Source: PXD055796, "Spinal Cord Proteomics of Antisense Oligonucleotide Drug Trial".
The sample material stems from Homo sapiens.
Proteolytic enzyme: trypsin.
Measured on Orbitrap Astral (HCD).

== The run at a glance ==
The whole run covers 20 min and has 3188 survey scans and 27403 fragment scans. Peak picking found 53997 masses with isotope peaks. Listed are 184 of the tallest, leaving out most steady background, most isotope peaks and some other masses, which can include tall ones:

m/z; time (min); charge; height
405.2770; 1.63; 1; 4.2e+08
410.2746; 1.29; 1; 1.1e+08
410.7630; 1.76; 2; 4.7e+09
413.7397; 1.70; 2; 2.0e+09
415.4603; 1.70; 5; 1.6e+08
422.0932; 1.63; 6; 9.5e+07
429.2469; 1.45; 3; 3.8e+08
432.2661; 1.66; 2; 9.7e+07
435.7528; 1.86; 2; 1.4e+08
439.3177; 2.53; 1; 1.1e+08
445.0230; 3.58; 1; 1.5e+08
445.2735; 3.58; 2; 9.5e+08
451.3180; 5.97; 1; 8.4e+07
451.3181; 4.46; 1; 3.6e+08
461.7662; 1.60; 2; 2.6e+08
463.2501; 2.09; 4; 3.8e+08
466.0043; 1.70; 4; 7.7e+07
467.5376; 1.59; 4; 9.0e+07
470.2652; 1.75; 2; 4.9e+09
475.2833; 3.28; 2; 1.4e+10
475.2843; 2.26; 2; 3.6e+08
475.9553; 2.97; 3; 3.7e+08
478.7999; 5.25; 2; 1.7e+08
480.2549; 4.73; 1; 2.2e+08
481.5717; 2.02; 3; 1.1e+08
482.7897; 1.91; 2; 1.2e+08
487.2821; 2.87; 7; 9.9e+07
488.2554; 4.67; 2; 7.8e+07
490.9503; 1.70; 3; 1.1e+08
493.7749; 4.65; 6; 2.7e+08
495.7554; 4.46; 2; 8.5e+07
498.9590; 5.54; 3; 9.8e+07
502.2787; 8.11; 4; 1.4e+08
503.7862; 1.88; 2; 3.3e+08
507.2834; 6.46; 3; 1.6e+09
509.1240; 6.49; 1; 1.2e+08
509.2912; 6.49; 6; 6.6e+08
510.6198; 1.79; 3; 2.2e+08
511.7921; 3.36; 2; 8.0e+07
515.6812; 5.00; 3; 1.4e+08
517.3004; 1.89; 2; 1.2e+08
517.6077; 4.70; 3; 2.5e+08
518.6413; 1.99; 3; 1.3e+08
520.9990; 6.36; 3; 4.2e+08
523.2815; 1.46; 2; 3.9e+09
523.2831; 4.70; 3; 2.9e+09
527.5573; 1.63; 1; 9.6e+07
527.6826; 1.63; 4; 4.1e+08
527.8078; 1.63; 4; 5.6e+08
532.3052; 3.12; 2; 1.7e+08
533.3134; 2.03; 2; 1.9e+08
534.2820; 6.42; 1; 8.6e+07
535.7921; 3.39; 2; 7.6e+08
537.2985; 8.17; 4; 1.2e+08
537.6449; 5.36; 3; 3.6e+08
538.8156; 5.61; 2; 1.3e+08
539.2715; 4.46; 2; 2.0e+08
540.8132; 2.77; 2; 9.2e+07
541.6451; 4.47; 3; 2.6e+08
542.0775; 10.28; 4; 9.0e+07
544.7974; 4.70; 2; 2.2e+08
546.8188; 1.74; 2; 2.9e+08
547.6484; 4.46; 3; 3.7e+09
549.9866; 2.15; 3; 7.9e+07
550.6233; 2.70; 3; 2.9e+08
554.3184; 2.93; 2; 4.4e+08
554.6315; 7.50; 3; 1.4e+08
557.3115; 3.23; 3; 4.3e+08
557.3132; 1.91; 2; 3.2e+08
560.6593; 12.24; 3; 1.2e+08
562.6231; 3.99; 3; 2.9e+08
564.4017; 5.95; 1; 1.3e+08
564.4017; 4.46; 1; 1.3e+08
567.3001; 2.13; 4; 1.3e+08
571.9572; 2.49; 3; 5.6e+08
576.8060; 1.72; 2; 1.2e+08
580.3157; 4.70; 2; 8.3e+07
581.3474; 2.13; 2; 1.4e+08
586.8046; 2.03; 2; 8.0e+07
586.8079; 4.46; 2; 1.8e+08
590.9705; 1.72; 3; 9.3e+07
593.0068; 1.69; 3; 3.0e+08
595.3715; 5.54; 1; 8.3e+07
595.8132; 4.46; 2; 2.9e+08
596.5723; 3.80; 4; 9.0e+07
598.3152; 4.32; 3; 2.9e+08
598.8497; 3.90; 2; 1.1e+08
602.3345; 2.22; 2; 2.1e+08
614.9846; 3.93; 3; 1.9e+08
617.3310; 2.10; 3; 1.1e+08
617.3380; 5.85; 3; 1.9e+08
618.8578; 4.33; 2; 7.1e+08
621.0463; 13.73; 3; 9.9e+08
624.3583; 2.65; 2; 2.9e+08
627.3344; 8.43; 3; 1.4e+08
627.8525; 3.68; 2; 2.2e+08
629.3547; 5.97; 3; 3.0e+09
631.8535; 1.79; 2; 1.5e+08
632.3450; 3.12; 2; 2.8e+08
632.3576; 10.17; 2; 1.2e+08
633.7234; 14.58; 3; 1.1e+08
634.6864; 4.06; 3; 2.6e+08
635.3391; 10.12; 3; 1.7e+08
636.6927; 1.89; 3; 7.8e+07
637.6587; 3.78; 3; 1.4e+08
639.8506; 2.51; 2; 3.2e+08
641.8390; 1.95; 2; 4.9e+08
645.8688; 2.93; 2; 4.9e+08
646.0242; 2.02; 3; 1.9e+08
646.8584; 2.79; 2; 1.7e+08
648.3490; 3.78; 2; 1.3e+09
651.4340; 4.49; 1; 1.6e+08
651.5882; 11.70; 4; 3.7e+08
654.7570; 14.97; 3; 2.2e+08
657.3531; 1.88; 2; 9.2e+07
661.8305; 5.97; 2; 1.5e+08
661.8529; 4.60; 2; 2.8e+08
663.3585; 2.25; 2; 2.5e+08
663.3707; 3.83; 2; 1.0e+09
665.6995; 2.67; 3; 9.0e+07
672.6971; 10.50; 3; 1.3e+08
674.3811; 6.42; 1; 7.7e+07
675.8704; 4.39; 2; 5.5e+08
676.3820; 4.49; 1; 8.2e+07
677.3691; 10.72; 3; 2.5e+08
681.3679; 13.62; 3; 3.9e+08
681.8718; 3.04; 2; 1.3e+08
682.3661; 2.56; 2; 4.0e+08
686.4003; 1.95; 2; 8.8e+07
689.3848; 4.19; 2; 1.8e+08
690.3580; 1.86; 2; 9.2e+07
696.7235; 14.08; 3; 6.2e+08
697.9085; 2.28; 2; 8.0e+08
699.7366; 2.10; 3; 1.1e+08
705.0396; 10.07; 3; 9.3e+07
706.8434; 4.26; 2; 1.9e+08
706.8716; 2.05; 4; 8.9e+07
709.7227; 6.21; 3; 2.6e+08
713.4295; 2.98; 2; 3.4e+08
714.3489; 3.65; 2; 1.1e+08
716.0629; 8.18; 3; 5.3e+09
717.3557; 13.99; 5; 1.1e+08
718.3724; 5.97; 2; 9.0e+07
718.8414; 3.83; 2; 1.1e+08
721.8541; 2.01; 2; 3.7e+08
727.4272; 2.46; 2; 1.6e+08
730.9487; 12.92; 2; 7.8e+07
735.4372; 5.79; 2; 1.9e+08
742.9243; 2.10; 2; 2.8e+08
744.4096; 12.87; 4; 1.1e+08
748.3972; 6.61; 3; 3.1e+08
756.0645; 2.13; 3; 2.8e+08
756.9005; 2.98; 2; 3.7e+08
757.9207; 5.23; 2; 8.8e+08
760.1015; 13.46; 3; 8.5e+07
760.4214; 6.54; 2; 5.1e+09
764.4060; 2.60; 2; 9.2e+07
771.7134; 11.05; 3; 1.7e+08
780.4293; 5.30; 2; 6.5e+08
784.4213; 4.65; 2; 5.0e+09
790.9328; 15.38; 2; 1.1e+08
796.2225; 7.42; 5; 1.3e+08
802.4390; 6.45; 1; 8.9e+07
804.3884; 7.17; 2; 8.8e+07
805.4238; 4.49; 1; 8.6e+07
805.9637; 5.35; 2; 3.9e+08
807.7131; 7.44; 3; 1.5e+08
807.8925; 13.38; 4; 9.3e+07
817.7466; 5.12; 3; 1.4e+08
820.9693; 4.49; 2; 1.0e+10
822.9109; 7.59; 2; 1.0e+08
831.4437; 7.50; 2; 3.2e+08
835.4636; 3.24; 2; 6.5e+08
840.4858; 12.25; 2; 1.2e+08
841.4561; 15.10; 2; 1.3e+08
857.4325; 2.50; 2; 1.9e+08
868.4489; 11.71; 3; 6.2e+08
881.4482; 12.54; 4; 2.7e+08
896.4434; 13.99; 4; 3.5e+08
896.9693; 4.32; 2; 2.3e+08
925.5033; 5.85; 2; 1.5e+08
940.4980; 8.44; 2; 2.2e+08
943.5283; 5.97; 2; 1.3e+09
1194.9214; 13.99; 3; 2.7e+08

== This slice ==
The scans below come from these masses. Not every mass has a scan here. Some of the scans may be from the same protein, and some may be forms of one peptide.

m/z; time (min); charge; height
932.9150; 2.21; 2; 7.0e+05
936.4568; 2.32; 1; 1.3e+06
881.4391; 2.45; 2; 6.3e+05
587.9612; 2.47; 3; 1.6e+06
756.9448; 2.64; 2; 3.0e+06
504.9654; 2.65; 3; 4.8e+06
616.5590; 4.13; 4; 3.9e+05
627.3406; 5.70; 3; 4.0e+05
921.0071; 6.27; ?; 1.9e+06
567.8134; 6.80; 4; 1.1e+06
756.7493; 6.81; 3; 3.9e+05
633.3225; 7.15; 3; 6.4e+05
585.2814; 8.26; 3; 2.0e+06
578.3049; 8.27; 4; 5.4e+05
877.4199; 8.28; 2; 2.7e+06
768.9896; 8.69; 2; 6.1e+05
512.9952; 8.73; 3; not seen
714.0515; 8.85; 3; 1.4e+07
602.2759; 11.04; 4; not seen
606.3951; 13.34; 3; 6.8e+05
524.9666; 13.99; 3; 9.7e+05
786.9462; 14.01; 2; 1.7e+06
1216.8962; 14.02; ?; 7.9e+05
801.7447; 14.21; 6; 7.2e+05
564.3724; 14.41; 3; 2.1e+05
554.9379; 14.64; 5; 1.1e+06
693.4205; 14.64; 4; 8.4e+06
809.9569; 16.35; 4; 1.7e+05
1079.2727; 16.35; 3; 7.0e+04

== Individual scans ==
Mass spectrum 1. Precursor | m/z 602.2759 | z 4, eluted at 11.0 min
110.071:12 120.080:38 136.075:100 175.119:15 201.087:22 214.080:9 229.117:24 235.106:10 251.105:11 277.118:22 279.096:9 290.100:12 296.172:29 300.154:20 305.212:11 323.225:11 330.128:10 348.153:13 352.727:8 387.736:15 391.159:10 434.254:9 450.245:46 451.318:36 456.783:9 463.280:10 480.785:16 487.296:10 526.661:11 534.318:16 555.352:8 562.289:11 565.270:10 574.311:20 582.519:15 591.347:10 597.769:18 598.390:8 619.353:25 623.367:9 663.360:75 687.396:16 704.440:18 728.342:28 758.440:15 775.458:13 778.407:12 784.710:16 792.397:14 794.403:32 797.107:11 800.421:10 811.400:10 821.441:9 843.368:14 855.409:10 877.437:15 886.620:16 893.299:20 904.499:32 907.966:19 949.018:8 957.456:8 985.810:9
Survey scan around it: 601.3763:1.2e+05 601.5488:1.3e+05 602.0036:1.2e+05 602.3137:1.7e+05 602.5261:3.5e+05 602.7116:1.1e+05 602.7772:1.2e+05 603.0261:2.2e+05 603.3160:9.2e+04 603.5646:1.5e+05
Rank 1: (tmtpro)-SAAEMYGSSFDLDYDFQR
Certainty: 99%
Identified fragments: y(1) 175.12 | y(3) 450.25 | y(4) 565.27 | y(5) 728.34 | y(6) 843.37 | b(2) 463.28 | b(3) 534.32 | b(4) 663.36 | b(5) 794.40 | b(6) 957.46 | precursor-18^4 597.77 | DFQ internal 391.16 | Imm-F 120.08 | Imm-Y 136.08 | whole tag 305.21

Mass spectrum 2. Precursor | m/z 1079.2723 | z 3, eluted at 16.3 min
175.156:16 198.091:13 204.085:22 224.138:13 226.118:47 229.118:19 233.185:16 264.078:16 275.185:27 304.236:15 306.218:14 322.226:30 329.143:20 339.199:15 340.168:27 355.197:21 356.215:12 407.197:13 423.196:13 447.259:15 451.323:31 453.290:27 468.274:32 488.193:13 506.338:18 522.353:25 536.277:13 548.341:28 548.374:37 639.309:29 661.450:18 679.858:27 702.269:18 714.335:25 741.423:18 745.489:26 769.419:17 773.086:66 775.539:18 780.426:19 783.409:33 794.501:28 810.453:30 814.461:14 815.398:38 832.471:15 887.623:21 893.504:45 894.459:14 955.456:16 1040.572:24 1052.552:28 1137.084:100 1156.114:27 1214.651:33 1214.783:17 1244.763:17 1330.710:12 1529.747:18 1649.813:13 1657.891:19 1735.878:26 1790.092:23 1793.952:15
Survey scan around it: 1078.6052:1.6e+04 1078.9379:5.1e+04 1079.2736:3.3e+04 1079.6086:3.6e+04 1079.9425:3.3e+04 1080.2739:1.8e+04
Rank 1: (tmtpro)-YPQSIFSTFAFAAGQTTPQIILPK(tmtpro) isolated at M+1
Certainty: 90%
Identified fragments: y(1) 451.32 | y(2) 548.37 | y(3) 661.45 | y(5) 887.62 | b(1) 468.27 | b(4) 780.43 | b(5) 893.50 | b(6) 1040.57 | b(13) 1735.88

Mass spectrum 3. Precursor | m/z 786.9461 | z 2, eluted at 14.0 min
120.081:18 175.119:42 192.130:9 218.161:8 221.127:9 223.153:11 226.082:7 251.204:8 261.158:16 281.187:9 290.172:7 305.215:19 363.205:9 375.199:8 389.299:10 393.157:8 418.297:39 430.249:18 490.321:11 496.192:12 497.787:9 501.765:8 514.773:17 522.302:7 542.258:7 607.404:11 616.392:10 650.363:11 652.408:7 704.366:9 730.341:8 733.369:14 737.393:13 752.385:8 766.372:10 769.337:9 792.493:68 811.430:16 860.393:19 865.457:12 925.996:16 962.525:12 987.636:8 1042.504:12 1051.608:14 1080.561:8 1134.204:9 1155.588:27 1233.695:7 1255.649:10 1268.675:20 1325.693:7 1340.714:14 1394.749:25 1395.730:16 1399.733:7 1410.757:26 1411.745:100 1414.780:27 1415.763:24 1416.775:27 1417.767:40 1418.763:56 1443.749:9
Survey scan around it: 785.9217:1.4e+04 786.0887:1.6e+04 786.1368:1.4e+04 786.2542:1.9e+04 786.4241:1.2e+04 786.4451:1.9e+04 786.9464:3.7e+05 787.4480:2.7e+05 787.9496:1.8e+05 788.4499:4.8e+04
Rank 1: (tmtpro)-LLFNMAGVTFR
Certainty: 99%
Identified fragments: y(1) 175.12 | y(4) 522.30 | y(6) 650.36 | y(9) 1042.50 | y(10) 1155.59 | b(1) 418.30 | b(4) 792.49 | b(9)-18 1233.70 | FNM internal 393.16 | Imm-F 120.08 | whole tag 305.22

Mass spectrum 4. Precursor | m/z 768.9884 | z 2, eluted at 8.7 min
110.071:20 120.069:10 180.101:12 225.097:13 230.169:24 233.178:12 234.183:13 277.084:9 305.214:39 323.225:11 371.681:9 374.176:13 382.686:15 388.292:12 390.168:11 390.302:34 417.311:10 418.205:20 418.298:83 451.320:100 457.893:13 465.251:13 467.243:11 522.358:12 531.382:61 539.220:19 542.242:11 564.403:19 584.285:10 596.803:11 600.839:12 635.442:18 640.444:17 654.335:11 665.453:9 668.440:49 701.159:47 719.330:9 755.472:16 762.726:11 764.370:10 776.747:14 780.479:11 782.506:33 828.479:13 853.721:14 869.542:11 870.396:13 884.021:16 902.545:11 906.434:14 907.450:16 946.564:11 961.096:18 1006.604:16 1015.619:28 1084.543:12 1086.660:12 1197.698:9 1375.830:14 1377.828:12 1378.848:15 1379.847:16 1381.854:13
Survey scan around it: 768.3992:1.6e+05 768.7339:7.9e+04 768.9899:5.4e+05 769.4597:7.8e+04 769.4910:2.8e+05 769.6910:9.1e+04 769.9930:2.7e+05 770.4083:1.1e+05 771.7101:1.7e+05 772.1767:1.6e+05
Rank 1: (tmtpro)-LLHSFLAK(tmtpro)
Certainty: 99%
Identified fragments: y(1) 451.32 | y(2) 522.36 | y(3) 635.44 | y(4) 782.51 | y(5) 869.54 | y(6) 1006.60 | b(1) 418.30 | b(2) 531.38 | b(3) 668.44 | b(4) 755.47 | b(5) 902.55 | b(6) 1015.62 | b(7) 1086.66 | a(1) 390.30 | a(3) 640.44 | HS internal 225.10 | Imm-H 110.07 | whole tag 305.21

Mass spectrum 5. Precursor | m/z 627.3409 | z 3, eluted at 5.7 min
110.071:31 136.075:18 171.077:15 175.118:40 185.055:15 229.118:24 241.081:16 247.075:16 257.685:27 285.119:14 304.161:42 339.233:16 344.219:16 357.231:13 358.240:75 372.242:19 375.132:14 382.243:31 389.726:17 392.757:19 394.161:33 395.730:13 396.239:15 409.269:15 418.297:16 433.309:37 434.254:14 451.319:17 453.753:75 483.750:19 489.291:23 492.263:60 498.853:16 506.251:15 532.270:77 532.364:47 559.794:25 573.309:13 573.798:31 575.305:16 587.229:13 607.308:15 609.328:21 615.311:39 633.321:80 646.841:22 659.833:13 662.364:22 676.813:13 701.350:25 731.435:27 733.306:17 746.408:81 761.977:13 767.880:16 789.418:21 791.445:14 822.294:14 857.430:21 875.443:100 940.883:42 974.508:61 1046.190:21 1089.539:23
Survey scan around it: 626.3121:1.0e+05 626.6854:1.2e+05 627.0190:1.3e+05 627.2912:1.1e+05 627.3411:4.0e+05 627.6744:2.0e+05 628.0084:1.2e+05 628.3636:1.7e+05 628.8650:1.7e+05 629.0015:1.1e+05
Rank 1: (tmtpro)-KVAGMDVELTVEER
Certainty: 95%
Identified fragments: y(1) 175.12 | y(2) 304.16 | y(4) 532.27 | y(5) 633.32 | y(6) 746.41 | y(7) 875.44 | y(8) 974.51 | y(9) 1089.54 | b(1) 433.31 | b(5)^2 396.24 | b(6)^2 453.75 | y(5)-18 615.31 | y(7)-18 857.43 | b(2)-18^2 257.69 | VE internal 229.12 | MD internal 247.08 | AGMD internal 375.13

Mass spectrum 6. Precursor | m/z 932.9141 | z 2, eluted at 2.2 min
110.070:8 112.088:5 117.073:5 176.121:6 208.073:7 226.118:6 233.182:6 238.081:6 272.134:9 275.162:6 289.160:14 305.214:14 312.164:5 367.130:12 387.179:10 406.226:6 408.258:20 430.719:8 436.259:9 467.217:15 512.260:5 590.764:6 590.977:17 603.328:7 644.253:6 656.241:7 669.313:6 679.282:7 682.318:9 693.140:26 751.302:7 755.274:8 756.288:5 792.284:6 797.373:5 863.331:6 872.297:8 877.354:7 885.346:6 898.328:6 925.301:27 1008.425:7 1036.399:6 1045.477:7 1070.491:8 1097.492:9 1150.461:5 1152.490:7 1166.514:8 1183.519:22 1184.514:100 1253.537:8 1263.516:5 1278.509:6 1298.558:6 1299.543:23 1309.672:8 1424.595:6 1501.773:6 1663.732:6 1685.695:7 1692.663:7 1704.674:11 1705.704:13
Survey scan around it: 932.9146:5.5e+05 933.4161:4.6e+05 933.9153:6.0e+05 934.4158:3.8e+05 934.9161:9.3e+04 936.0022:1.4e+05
Rank 1: (tmtpro)-MMN(deam)GGHYTYSENR
Certainty: 55%
Other candidates: other (45%)
Identified fragments: y(2) 289.16 | y(10) 1183.52 | y(11) 1298.56 | b(1) 436.26 | b(3) 682.32 | b(6)^2 467.22 | y(2)-17 272.13 | b(8)-17^2 590.76 | a(1) 408.26 | Imm-H 110.07 | Imm-R-17 112.09 | whole tag 305.21

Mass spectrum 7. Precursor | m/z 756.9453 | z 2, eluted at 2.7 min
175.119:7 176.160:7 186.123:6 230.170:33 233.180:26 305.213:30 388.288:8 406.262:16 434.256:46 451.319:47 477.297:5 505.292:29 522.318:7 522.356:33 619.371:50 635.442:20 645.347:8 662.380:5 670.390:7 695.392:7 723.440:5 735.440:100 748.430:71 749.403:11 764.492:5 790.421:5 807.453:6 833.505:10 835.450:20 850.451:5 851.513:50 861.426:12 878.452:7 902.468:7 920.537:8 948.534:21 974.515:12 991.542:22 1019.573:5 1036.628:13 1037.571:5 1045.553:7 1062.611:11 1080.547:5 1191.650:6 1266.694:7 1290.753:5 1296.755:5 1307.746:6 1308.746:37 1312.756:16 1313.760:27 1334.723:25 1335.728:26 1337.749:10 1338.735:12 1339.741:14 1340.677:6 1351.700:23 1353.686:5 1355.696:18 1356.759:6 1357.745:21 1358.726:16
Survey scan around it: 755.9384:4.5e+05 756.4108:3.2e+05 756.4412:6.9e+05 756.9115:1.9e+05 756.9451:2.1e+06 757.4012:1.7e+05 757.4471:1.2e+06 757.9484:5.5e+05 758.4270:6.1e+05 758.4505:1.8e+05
Rank 1: (tmtpro)-EAR(cit)SELAK(tmtpro)
Certainty: 90%
Identified fragments: y(1) 451.32 | y(2) 522.36 | y(3) 635.44 | y(4) 764.49 | y(5) 851.51 | b(1) 434.26 | b(2) 505.29 | b(3) 662.38 | b(4) 749.40 | b(5) 878.45 | b(6) 991.54 | y(5)-18 833.51 | y(7)-17 1062.61 | b(3)-17 645.35 | b(5)-17 861.43 | b(6)-17 974.52 | b(7)-17 1045.55 | a(1) 406.26 | a(2) 477.30 | precursor-17^2 748.43 | whole tag 305.21

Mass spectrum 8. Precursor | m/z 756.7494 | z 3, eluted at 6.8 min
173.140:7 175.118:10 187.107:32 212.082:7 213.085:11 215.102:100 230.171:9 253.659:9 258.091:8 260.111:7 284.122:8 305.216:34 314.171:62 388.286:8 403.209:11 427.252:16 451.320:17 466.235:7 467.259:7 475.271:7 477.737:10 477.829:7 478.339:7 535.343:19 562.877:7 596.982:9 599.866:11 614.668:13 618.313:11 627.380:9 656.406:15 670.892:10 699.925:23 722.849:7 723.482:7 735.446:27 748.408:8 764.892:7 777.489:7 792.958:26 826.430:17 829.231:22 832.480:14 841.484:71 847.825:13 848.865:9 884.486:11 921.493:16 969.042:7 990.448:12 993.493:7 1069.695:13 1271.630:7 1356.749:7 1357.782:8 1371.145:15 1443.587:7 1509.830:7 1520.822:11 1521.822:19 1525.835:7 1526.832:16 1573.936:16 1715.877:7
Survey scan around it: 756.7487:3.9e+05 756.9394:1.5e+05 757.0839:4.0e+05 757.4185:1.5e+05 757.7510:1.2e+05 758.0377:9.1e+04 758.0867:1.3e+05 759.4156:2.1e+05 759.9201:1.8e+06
Rank 1: DVVIC(cam)PDASLEDAK(tmtpro)K(tmtpro)
Certainty: 99%
Identified fragments: y(1) 451.32 | y(3)^2 477.83 | y(4) 1069.70 | y(4)^2 535.34 | y(5)^2 599.87 | y(6)^2 656.41 | y(7)^2 699.93 | y(8)^2 735.45 | y(9)^2 792.96 | y(10)^2 841.48 | y(11)^2 921.49 | b(2) 215.10 | b(3) 314.17 | b(4) 427.25 | y(10)-18^2 832.48 | y(12)-18^2 969.04 | a(2) 187.11 | PD internal 213.09 | C(cam)P internal 258.09 | PDA internal 284.12 | whole tag 305.22

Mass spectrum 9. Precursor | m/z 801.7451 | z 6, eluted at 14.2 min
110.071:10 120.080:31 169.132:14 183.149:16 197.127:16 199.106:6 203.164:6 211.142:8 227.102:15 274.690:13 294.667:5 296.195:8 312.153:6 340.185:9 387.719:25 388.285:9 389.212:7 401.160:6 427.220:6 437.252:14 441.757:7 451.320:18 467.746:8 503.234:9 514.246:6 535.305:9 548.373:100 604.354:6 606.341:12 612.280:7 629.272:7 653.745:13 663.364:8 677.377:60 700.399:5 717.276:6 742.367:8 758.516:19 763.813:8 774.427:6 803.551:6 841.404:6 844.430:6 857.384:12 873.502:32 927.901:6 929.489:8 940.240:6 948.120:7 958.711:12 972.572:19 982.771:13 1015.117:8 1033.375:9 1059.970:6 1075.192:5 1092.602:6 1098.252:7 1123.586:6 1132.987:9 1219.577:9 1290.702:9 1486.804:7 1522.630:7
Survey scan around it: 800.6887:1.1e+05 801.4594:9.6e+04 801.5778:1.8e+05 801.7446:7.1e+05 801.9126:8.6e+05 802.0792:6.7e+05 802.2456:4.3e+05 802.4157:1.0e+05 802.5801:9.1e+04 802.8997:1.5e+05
Rank 1: (tmtpro)-ETAAPVVPELSSDIDSSNFDDIEDDK(tmtpro)GDVETFPIPK(tmtpro) isolated at M+1
Certainty: 90%
Identified fragments: y(1) 451.32 | y(2) 548.37 | y(2)^2 274.69 | y(4) 758.52 | b(2) 535.31 | b(3) 606.34 | b(4) 677.38 | b(5) 774.43 | b(6) 873.50 | b(7) 972.57 | PV-28 internal 169.13 | PI-28 internal 183.15 | PV internal 197.13 | PE-28 internal 199.11 | PI internal 211.14 | PE internal 227.10 | PVV internal 296.20 | PEL internal 340.19 | PELS internal 427.22 | DDK(tmtpro) internal 663.36 | Imm-F 120.08

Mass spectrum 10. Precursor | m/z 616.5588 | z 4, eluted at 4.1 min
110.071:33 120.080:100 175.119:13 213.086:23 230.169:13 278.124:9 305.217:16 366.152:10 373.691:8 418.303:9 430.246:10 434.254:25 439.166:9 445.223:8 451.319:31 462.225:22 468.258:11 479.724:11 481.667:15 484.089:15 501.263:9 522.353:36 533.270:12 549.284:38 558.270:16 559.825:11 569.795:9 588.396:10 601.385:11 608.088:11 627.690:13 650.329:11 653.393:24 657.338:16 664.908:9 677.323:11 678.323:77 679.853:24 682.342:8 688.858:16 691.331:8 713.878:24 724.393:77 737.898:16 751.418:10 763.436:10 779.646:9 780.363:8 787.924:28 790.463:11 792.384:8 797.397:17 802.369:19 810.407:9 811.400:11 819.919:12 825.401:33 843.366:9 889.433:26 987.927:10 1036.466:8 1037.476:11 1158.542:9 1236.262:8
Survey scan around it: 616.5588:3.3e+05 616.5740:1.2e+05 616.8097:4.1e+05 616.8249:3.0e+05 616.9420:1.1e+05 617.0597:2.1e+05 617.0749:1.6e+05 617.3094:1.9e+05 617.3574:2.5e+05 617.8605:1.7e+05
Rank 1: (tmtpro)-EDEFPDLSAHNNHMAK(tmtpro)
Certainty: 99%
Identified fragments: y(1) 451.32 | y(2) 522.35 | y(3) 653.39 | y(4) 790.46 | y(9)^2 657.34 | y(10)^2 713.88 | y(12)^2 819.92 | y(15)^3 677.32 | b(1) 434.25 | b(2) 549.28 | b(3) 678.32 | b(4) 825.40 | b(6) 1037.48 | b(11)^2 780.36 | y(6)-17^2 501.26 | y(7)-17^2 569.80 | y(12)-17^2 811.40 | a(3) 650.33 | a(4) 797.40 | PD internal 213.09 | HNN internal 366.15 | Imm-H 110.07 | Imm-F 120.08

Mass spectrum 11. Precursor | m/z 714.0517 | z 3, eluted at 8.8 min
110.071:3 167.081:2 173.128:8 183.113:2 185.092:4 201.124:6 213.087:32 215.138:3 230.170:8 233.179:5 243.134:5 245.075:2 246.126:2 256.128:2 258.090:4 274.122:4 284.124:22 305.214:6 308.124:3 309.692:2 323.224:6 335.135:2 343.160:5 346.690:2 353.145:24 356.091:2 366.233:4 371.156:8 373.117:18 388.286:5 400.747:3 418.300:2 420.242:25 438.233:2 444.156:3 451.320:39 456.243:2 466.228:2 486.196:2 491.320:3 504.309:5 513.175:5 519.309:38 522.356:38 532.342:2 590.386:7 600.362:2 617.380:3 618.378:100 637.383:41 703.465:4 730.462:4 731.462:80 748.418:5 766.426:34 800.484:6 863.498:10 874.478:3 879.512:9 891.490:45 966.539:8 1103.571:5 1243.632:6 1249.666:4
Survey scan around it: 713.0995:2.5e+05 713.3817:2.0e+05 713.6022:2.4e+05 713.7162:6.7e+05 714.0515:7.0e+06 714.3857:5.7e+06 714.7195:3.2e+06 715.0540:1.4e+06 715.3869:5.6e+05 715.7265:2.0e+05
Rank 1: (tmtpro)-DVVIC(cam)PDASLEDAK(tmtpro)
Certainty: 99%
Identified fragments: y(1) 451.32 | y(2) 522.36 | y(3) 637.38 | y(4) 766.43 | y(5) 879.51 | y(6) 966.54 | y(9) 1249.67 | b(1) 420.24 | b(2) 519.31 | b(3) 618.38 | b(4) 731.46 | b(5) 891.49 | b(7) 1103.57 | y(4)-18 748.42 | b(3)-18 600.36 | b(9)-18 1243.63 | a(3) 590.39 | a(4) 703.47 | a(5) 863.50 | SL-28 internal 173.13 | SL-18 internal 183.11 | PD-28 internal 185.09 | SL internal 201.12 | PD internal 213.09 | LE-28 internal 215.14 | LE internal 243.13 | ED internal 245.08 | IC(cam)-28 internal 246.13 | C(cam)P internal 258.09 | IC(cam) internal 274.12 | PDA internal 284.12 | PDAS internal 371.16 | C(cam)PD internal 373.12 | C(cam)PDA internal 444.16 | whole tag 305.21

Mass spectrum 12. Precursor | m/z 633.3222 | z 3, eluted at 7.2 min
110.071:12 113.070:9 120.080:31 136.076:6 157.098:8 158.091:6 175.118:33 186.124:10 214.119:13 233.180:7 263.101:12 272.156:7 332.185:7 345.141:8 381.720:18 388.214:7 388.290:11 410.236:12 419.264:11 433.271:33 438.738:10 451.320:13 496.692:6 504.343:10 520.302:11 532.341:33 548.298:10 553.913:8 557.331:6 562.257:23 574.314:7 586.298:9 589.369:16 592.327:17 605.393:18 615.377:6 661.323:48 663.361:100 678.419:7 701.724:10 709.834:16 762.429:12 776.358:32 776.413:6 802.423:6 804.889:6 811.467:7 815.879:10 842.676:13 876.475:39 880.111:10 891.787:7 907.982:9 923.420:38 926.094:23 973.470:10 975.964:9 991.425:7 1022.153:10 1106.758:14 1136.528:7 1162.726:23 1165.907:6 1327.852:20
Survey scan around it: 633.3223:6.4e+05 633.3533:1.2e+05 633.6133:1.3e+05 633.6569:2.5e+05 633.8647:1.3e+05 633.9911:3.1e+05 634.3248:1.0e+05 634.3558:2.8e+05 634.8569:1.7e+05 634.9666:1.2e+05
Rank 1: (tmtpro)-DTAAVGGVFDVSNADR
Certainty: 99%
Identified fragments: y(1) 175.12 | y(5) 562.26 | y(6) 661.32 | y(7) 776.36 | y(8) 923.42 | y(11) 1136.53 | b(3) 592.33 | b(4) 663.36 | b(5) 762.43 | b(7) 876.48 | y(1)-17 158.09 | b(3)-18 574.31 | VG internal 157.10 | VGG internal 214.12 | FD internal 263.10 | Imm-F 120.08

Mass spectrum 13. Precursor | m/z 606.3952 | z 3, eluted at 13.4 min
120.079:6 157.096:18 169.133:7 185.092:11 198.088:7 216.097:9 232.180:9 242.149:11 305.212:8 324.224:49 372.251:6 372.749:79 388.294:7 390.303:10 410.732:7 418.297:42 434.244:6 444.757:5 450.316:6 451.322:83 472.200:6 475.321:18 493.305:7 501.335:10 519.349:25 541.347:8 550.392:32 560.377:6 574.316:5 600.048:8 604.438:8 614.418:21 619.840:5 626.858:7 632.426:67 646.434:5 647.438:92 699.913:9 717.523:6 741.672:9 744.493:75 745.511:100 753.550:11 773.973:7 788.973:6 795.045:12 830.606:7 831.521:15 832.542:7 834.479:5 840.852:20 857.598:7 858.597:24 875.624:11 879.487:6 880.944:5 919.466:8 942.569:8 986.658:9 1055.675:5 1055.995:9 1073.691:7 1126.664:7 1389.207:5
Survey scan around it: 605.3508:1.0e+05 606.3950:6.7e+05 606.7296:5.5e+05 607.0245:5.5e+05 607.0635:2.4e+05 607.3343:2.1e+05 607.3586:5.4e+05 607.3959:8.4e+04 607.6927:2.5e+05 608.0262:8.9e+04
Rank 1: (tmtpro)-ITLLLQSPPVK(tmtpro)
Certainty: 99%
Identified fragments: y(1) 451.32 | y(2) 550.39 | y(3) 647.44 | y(3)^2 324.22 | y(4) 744.49 | y(4)^2 372.75 | y(5) 831.52 | b(1) 418.30 | b(2) 519.35 | b(3) 632.43 | b(4) 745.51 | b(5) 858.60 | b(6) 986.66 | b(7) 1073.69 | y(6)-17 942.57 | b(2)-18 501.34 | b(3)-18 614.42 | b(7)-18 1055.68 | a(1) 390.30 | a(3) 604.44 | a(4) 717.52 | a(5) 830.61 | SP-28 internal 157.10 | SP internal 185.09 | QS-18 internal 198.09 | QS internal 216.10 | LQ internal 242.15 | whole tag 305.21

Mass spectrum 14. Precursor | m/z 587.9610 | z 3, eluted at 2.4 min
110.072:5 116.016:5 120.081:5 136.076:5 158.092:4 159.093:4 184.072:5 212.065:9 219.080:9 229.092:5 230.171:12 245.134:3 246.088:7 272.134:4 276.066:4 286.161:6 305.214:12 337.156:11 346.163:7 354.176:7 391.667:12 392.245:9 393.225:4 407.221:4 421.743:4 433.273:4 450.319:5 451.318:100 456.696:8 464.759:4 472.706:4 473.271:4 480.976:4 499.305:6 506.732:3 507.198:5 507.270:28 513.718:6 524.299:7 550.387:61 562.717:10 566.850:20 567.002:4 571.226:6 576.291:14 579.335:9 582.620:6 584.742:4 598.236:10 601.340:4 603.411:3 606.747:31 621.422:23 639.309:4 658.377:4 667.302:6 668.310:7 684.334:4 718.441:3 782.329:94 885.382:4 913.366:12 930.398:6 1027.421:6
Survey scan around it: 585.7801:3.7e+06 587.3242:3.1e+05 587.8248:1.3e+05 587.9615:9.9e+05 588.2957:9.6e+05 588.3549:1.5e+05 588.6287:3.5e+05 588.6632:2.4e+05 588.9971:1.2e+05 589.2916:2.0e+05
Rank 1: (tmtpro)-SDC(cam)DMNNAVK(tmtpro)
Certainty: 99%
Identified fragments: y(1) 451.32 | y(2) 550.39 | y(3) 621.42 | b(1) 392.25 | b(2) 507.27 | b(3) 667.30 | b(4) 782.33 | b(5) 913.37 | y(3)-18 603.41 | y(4)-17 718.44 | a(3) 639.31 | NN internal 229.09 | MN internal 246.09 | DC(cam) internal 276.07 | whole tag 305.21

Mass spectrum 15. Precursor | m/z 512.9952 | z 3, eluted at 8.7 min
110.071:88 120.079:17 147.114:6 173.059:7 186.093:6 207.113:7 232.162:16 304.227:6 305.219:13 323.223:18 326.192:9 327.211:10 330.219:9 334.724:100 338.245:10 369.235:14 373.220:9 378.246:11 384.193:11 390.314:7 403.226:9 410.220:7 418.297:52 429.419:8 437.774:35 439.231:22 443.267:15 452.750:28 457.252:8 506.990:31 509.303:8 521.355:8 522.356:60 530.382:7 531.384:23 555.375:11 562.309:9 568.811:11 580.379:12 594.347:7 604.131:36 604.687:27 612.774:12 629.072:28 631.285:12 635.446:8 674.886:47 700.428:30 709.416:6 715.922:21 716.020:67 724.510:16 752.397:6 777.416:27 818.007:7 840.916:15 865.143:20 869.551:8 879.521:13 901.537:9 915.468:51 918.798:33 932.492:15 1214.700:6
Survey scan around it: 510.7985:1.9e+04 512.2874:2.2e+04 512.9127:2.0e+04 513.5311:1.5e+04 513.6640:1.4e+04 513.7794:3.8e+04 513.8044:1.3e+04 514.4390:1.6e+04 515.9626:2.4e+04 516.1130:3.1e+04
Same neutral mass as scan 4, at another charge and at about the same time. Recurring here: scan 4's b(1), b(2), y(2), y(3) and y(5).
Rank 1: (tmtpro)-LLHSFLAK(tmtpro)
Certainty: 95%
Identified fragments: y(2) 522.36 | y(3) 635.45 | y(5) 869.55 | b(1) 418.30 | b(2) 531.38 | b(3)^2 334.72 | b(4)^2 378.25 | b(4)-18^2 369.24 | precursor-18^3 506.99 | Imm-H 110.07 | Imm-F 120.08

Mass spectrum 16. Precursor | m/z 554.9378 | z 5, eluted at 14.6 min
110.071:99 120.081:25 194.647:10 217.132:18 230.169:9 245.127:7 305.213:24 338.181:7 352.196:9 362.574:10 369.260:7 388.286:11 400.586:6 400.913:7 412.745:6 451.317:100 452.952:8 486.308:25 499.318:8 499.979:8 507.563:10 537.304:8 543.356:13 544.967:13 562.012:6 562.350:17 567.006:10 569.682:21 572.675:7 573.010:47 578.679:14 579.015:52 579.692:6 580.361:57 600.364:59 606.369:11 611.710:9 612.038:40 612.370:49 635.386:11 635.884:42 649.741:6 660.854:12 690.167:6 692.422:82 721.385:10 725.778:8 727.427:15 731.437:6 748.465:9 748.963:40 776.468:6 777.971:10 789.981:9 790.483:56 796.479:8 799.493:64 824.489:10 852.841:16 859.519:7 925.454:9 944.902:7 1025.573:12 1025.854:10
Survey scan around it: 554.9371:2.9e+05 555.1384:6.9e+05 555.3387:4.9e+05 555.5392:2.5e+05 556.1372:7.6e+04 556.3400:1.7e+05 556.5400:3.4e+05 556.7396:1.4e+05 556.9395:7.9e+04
Rank 1: (tmtpro)-K(tmtpro)FSLDALITHVLPFEK(tmtpro)
Certainty: 99%
Identified fragments: y(1) 451.32 | y(2) 580.36 | y(3) 727.43 | y(4) 824.49 | y(4)^2 412.75 | b(1)^2 369.26 | b(3)^2 486.31 | b(5)^2 600.36 | b(6)^2 635.88 | b(7)^2 692.42 | b(8)^2 748.96 | b(9)^2 799.49 | b(10)^3 579.02 | b(11)^3 612.04 | y(2)-18 562.35 | b(9)-18^2 790.48 | PF-28 internal 217.13 | PF internal 245.13 | THV internal 338.18 | ITH internal 352.20 | Imm-H 110.07 | Imm-F 120.08 | whole tag 305.21 | b(11)^3 M+1 612.37

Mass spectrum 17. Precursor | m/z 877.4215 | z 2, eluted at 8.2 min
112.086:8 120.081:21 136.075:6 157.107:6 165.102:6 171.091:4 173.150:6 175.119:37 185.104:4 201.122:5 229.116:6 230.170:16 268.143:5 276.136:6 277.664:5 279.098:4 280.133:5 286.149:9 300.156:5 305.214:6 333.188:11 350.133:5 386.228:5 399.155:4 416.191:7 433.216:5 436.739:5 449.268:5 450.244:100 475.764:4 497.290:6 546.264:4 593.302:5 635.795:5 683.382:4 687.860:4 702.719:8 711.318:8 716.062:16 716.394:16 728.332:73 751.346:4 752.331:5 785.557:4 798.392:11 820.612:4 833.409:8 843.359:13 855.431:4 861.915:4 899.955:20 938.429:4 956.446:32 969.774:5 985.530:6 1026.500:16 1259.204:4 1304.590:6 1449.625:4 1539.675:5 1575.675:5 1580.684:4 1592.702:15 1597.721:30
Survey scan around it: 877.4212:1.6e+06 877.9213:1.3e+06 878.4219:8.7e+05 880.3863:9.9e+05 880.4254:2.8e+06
Against scan 1, the neutral mass is about 652.25 Da lighter. The peaks in common include scan 1's y(1), y(3), y(5) and y(6).
Rank 1: (tmtpro)-GSSFDLDYDFQR
Certainty: 99%
Identified fragments: y(1) 175.12 | y(3) 450.24 | y(5) 728.33 | y(6) 843.36 | y(7) 956.45 | b(2) 449.27 | b(5) 798.39 | b(7) 1026.50 | b(9) 1304.59 | y(1)-18 157.11 | y(2)-17 286.15 | y(3)-17 433.22 | y(7)-18 938.43 | DL-28 internal 201.12 | DL internal 229.12 | DY internal 279.10 | SFD internal 350.13 | Imm-R-17 112.09 | Imm-F 120.08 | Imm-Y 136.08 | whole tag 305.21

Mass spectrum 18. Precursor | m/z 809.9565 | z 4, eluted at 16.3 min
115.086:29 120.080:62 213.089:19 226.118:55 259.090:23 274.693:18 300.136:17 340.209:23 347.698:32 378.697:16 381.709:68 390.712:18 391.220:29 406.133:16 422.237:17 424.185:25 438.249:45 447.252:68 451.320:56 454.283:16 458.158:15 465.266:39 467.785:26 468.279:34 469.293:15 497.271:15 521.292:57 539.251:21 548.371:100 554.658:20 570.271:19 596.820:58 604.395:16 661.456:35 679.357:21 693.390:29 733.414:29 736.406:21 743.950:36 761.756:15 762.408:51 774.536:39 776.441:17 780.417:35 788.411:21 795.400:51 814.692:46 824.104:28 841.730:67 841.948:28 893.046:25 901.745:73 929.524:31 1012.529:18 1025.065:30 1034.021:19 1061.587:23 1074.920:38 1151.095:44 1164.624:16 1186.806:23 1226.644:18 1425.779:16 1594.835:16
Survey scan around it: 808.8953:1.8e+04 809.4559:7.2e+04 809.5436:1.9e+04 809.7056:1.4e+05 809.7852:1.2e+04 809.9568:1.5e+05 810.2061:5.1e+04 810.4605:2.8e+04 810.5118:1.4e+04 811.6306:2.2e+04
Rank 1: (tmtpro)-YPQSIFSTFAFAAGQTTPQIILPK(tmtpro) isolated at M+2
Certainty: 90%
Identified fragments: y(1) 451.32 | y(2) 548.37 | y(2)^2 274.69 | y(3) 661.46 | y(4) 774.54 | b(1) 468.28 | b(3) 693.39 | b(4) 780.42 | b(4)-18 762.41 | Imm-F 120.08

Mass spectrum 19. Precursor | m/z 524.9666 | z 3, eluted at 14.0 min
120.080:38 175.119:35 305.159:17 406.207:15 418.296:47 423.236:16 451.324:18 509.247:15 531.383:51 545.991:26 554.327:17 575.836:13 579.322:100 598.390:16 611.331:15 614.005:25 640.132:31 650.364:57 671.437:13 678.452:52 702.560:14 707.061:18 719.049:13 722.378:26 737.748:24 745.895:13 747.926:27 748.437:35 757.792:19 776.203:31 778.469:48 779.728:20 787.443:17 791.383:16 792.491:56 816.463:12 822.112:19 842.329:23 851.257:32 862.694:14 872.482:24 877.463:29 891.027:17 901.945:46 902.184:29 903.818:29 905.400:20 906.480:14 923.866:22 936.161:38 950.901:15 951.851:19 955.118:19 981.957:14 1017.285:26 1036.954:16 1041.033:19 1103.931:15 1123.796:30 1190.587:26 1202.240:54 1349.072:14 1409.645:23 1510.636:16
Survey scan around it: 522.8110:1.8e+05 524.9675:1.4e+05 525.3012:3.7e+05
Same neutral mass as scan 3, at another charge and at about the same time. The peaks in common include that scan's b(1), b(4), y(1) and y(6).
Rank 1: (tmtpro)-LLFNMAGVTFR
Certainty: 99%
Identified fragments: y(1) 175.12 | y(3) 423.24 | y(5) 579.32 | y(6) 650.36 | b(1) 418.30 | b(2) 531.38 | b(3) 678.45 | b(4) 792.49 | y(2)-17 305.16 | y(3)-17 406.21 | Imm-F 120.08

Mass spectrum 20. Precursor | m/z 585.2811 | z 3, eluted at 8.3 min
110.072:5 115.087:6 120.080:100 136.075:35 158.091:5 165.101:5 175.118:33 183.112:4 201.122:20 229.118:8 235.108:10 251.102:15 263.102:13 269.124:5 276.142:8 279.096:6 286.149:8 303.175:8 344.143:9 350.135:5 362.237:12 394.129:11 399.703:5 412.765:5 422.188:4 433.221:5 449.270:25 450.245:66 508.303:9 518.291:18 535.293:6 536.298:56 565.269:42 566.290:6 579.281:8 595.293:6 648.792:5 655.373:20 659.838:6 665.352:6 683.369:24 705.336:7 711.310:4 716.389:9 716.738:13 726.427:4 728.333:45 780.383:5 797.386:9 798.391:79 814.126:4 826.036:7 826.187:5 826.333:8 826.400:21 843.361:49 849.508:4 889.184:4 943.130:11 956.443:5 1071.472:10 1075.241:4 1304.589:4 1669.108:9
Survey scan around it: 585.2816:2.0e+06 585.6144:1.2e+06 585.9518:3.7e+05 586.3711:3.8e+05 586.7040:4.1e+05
Same neutral mass as scan 17, at another charge and at about the same time. Shared peaks include that scan's b(2), b(5), b(9), y(1), y(3), y(5), y(6) and y(7).
Rank 1: (tmtpro)-GSSFDLDYDFQR
Certainty: 99%
Identified fragments: y(1) 175.12 | y(2) 303.18 | y(3) 450.25 | y(4) 565.27 | y(5) 728.33 | y(6) 843.36 | y(6)^2 422.19 | y(7) 956.44 | y(8) 1071.47 | b(1) 362.24 | b(2) 449.27 | b(3) 536.30 | b(4) 683.37 | b(5) 798.39 | b(9) 1304.59 | y(1)-17 158.09 | y(2)-17 286.15 | y(3)-17 433.22 | y(5)-17 711.31 | y(6)-17 826.33 | b(3)-18 518.29 | b(4)-18 665.35 | b(5)-18 780.38 | a(3) 508.30 | a(4) 655.37 | precursor-18^3 579.28 | DL-28 internal 201.12 | DL internal 229.12 | SF internal 235.11 | DY-28 internal 251.10 | FD internal 263.10 | DY internal 279.10 | DLD internal 344.14 | SFD internal 350.14 | Imm-F 120.08 | Imm-Y 136.08

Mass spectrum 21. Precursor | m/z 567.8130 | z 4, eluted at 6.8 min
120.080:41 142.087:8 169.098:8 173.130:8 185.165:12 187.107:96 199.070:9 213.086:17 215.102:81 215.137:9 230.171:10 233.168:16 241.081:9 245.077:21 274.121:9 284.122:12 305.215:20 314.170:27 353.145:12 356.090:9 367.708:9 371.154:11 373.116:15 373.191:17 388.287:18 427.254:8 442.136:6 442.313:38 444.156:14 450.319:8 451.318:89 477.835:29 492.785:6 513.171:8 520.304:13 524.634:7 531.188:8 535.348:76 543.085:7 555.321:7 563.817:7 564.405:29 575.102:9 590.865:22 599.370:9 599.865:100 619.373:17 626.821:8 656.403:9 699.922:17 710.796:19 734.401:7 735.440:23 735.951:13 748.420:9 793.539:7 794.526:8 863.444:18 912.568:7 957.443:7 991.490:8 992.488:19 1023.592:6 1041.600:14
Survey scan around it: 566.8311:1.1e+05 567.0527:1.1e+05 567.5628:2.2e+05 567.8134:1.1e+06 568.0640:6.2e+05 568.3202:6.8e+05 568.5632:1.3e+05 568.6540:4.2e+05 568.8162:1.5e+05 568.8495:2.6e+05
Same neutral mass as scan 8, in a different charge state and at about the same time. Recurring here: that scan's b(4), y(1), y(3)^2, y(4)^2, y(5)^2, y(6)^2, y(7)^2 and y(8)^2.
Rank 1: DVVIC(cam)PDASLEDAK(tmtpro)K(tmtpro)
Certainty: 99%
Identified fragments: y(1) 451.32 | y(2)^2 442.31 | y(3)^2 477.84 | y(4)^2 535.35 | y(5)^2 599.87 | y(6)^2 656.40 | y(7)^2 699.92 | y(8)^2 735.44 | b(2) 215.10 | b(3) 314.17 | b(4) 427.25 | y(5)-18^2 590.87 | a(2) 187.11 | PD internal 213.09 | ED internal 245.08 | IC(cam) internal 274.12 | PDA internal 284.12 | PDAS internal 371.15 | C(cam)PD internal 373.12 | VIC(cam) internal 373.19 | C(cam)PDA internal 444.16 | DAK(tmtpro) internal 619.37 | whole tag 305.22

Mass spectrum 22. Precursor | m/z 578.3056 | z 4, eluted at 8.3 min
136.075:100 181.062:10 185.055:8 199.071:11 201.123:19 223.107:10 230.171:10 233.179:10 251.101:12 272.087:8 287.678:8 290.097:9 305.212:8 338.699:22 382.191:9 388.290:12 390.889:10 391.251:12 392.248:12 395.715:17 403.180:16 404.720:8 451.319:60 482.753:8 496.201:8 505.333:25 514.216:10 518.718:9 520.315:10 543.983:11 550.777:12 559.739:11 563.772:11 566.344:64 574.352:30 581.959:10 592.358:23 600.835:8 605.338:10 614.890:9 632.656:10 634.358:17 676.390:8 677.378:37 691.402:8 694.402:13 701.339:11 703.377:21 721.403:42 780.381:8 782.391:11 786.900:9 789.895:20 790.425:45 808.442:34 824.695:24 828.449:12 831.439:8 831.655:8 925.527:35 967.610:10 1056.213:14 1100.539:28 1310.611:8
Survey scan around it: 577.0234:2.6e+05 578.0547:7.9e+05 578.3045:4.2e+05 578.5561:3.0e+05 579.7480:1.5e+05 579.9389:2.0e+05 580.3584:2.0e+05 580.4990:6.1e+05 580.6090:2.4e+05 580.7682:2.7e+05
Rank 1: (tmtpro)-SLSESYELSSDLQDK(tmtpro) isolated at M+1
Certainty: 99%
Identified fragments: y(1) 451.32 | y(2) 566.34 | y(3) 694.40 | y(8)^2 605.34 | b(1) 392.25 | b(2) 505.33 | b(3) 592.36 | b(4) 721.40 | b(5) 808.44 | b(7) 1100.54 | y(3)-18 676.39 | y(3)-17 677.38 | y(3)-18^2 338.70 | b(3)-18 574.35 | b(5)-18 790.43 | LS internal 201.12 | SY-28 internal 223.11 | SY internal 251.10 | SSD-18 internal 272.09 | SSD internal 290.10 | LSSD internal 403.18 | Imm-Y 136.08 | whole tag 305.21

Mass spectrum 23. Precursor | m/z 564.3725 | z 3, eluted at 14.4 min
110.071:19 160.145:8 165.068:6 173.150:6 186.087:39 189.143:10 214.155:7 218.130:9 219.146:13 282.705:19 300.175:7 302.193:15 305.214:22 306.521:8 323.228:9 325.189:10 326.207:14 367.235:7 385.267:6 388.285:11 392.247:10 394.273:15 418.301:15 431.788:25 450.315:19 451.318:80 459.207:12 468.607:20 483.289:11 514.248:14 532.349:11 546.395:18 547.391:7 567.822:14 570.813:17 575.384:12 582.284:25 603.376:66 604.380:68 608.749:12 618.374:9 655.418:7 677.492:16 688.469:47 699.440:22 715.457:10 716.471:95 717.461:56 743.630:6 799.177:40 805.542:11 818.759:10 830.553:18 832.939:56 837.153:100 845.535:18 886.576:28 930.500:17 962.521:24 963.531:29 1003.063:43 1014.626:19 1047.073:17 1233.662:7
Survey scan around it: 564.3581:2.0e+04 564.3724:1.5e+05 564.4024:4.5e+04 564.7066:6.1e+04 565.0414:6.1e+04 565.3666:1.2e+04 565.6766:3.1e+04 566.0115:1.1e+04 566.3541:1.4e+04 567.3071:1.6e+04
Rank 1: (tmtpro)-LNAILGQIIK(tmtpro)
Certainty: 99%
Identified fragments: y(1) 451.32 | y(2)^2 282.71 | y(3) 677.49 | y(4) 805.54 | y(5)^2 431.79 | b(1) 418.30 | b(2) 532.35 | b(3) 603.38 | b(4) 716.47 | b(6) 886.58 | b(7) 1014.63 | y(2)-18 546.40 | y(5)-17 845.54 | b(4)-17 699.44 | a(3) 575.38 | a(4) 688.47 | whole tag 305.21

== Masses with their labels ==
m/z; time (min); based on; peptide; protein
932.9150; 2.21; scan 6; (tmtpro)-MMN(deam)GGHYTYSENR (uncertain); PARK7, if the peptide is right
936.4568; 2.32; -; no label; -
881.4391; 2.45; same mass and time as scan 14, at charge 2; (tmtpro)-SDC(cam)DMNNAVK(tmtpro); ALDH9A1
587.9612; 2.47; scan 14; (tmtpro)-SDC(cam)DMNNAVK(tmtpro); ALDH9A1
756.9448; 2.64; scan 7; (tmtpro)-EAR(cit)SELAK(tmtpro); MAP1A
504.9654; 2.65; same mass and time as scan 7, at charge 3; (tmtpro)-EAR(cit)SELAK(tmtpro); MAP1A
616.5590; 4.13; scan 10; (tmtpro)-EDEFPDLSAHNNHMAK(tmtpro); CKB
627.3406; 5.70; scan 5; (tmtpro)-KVAGMDVELTVEER; YWHAE
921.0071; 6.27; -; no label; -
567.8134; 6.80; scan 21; DVVIC(cam)PDASLEDAK(tmtpro)K(tmtpro); PARK7
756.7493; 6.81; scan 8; DVVIC(cam)PDASLEDAK(tmtpro)K(tmtpro); PARK7
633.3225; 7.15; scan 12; (tmtpro)-DTAAVGGVFDVSNADR; CKB
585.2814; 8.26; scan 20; (tmtpro)-GSSFDLDYDFQR; HNRNPC
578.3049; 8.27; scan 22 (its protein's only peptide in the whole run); (tmtpro)-SLSESYELSSDLQDK(tmtpro) isolated at M+1; IQSEC1 (rests on one peptide)
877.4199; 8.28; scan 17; (tmtpro)-GSSFDLDYDFQR; HNRNPC
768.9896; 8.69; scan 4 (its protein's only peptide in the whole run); (tmtpro)-LLHSFLAK(tmtpro); ACOT9 (rests on one peptide)
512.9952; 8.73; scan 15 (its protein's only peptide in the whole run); (tmtpro)-LLHSFLAK(tmtpro); ACOT9 (rests on one peptide)
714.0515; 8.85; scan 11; (tmtpro)-DVVIC(cam)PDASLEDAK(tmtpro); PARK7
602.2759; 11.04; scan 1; (tmtpro)-SAAEMYGSSFDLDYDFQR; HNRNPC
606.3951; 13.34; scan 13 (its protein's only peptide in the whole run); (tmtpro)-ITLLLQSPPVK(tmtpro); HECW2 (rests on one peptide)
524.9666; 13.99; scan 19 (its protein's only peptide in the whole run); (tmtpro)-LLFNMAGVTFR; DCTD (rests on one peptide)
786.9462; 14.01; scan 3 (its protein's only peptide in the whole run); (tmtpro)-LLFNMAGVTFR; DCTD (rests on one peptide)
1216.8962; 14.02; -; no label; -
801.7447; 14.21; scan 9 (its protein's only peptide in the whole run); (tmtpro)-ETAAPVVPELSSDIDSSNFDDIEDDK(tmtpro)GDVETFPIPK(tmtpro) isolated at M+1; ROCK2 (rests on one peptide)
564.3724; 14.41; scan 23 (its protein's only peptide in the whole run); (tmtpro)-LNAILGQIIK(tmtpro); GRIA1 (rests on one peptide)
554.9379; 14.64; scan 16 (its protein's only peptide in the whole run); (tmtpro)-K(tmtpro)FSLDALITHVLPFEK(tmtpro); ADH1B (or a close relative) (rests on one peptide)
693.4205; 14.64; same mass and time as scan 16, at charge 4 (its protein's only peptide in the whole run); (tmtpro)-K(tmtpro)FSLDALITHVLPFEK(tmtpro); ADH1B (or a close relative) (rests on one peptide)
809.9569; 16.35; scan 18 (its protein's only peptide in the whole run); (tmtpro)-YPQSIFSTFAFAAGQTTPQIILPK(tmtpro) isolated at M+2; SBF2 (rests on one peptide)
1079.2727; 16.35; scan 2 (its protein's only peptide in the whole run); (tmtpro)-YPQSIFSTFAFAAGQTTPQIILPK(tmtpro) isolated at M+1; SBF2 (rests on one peptide)

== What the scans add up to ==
- Scans 1, 17 and 20: 2 peptides of Isoform C1 of Heterogeneous nuclear ribonucleoproteins C1/C2 (HNRNPC, P07910-2). These scans cover residues 100-117 of its 293 residues.
- Scans 8, 11 and 21: 2 peptides of Parkinson disease protein 7 (PARK7, Q99497). These scans cover residues 49-63 of its 189 residues. Scan 6 may belong here too.
- Scans 10 and 12: 2 peptides of Creatine kinase B-type (CKB, P12277). These scans cover residues 17-32 and 326-341 of its 381 residues.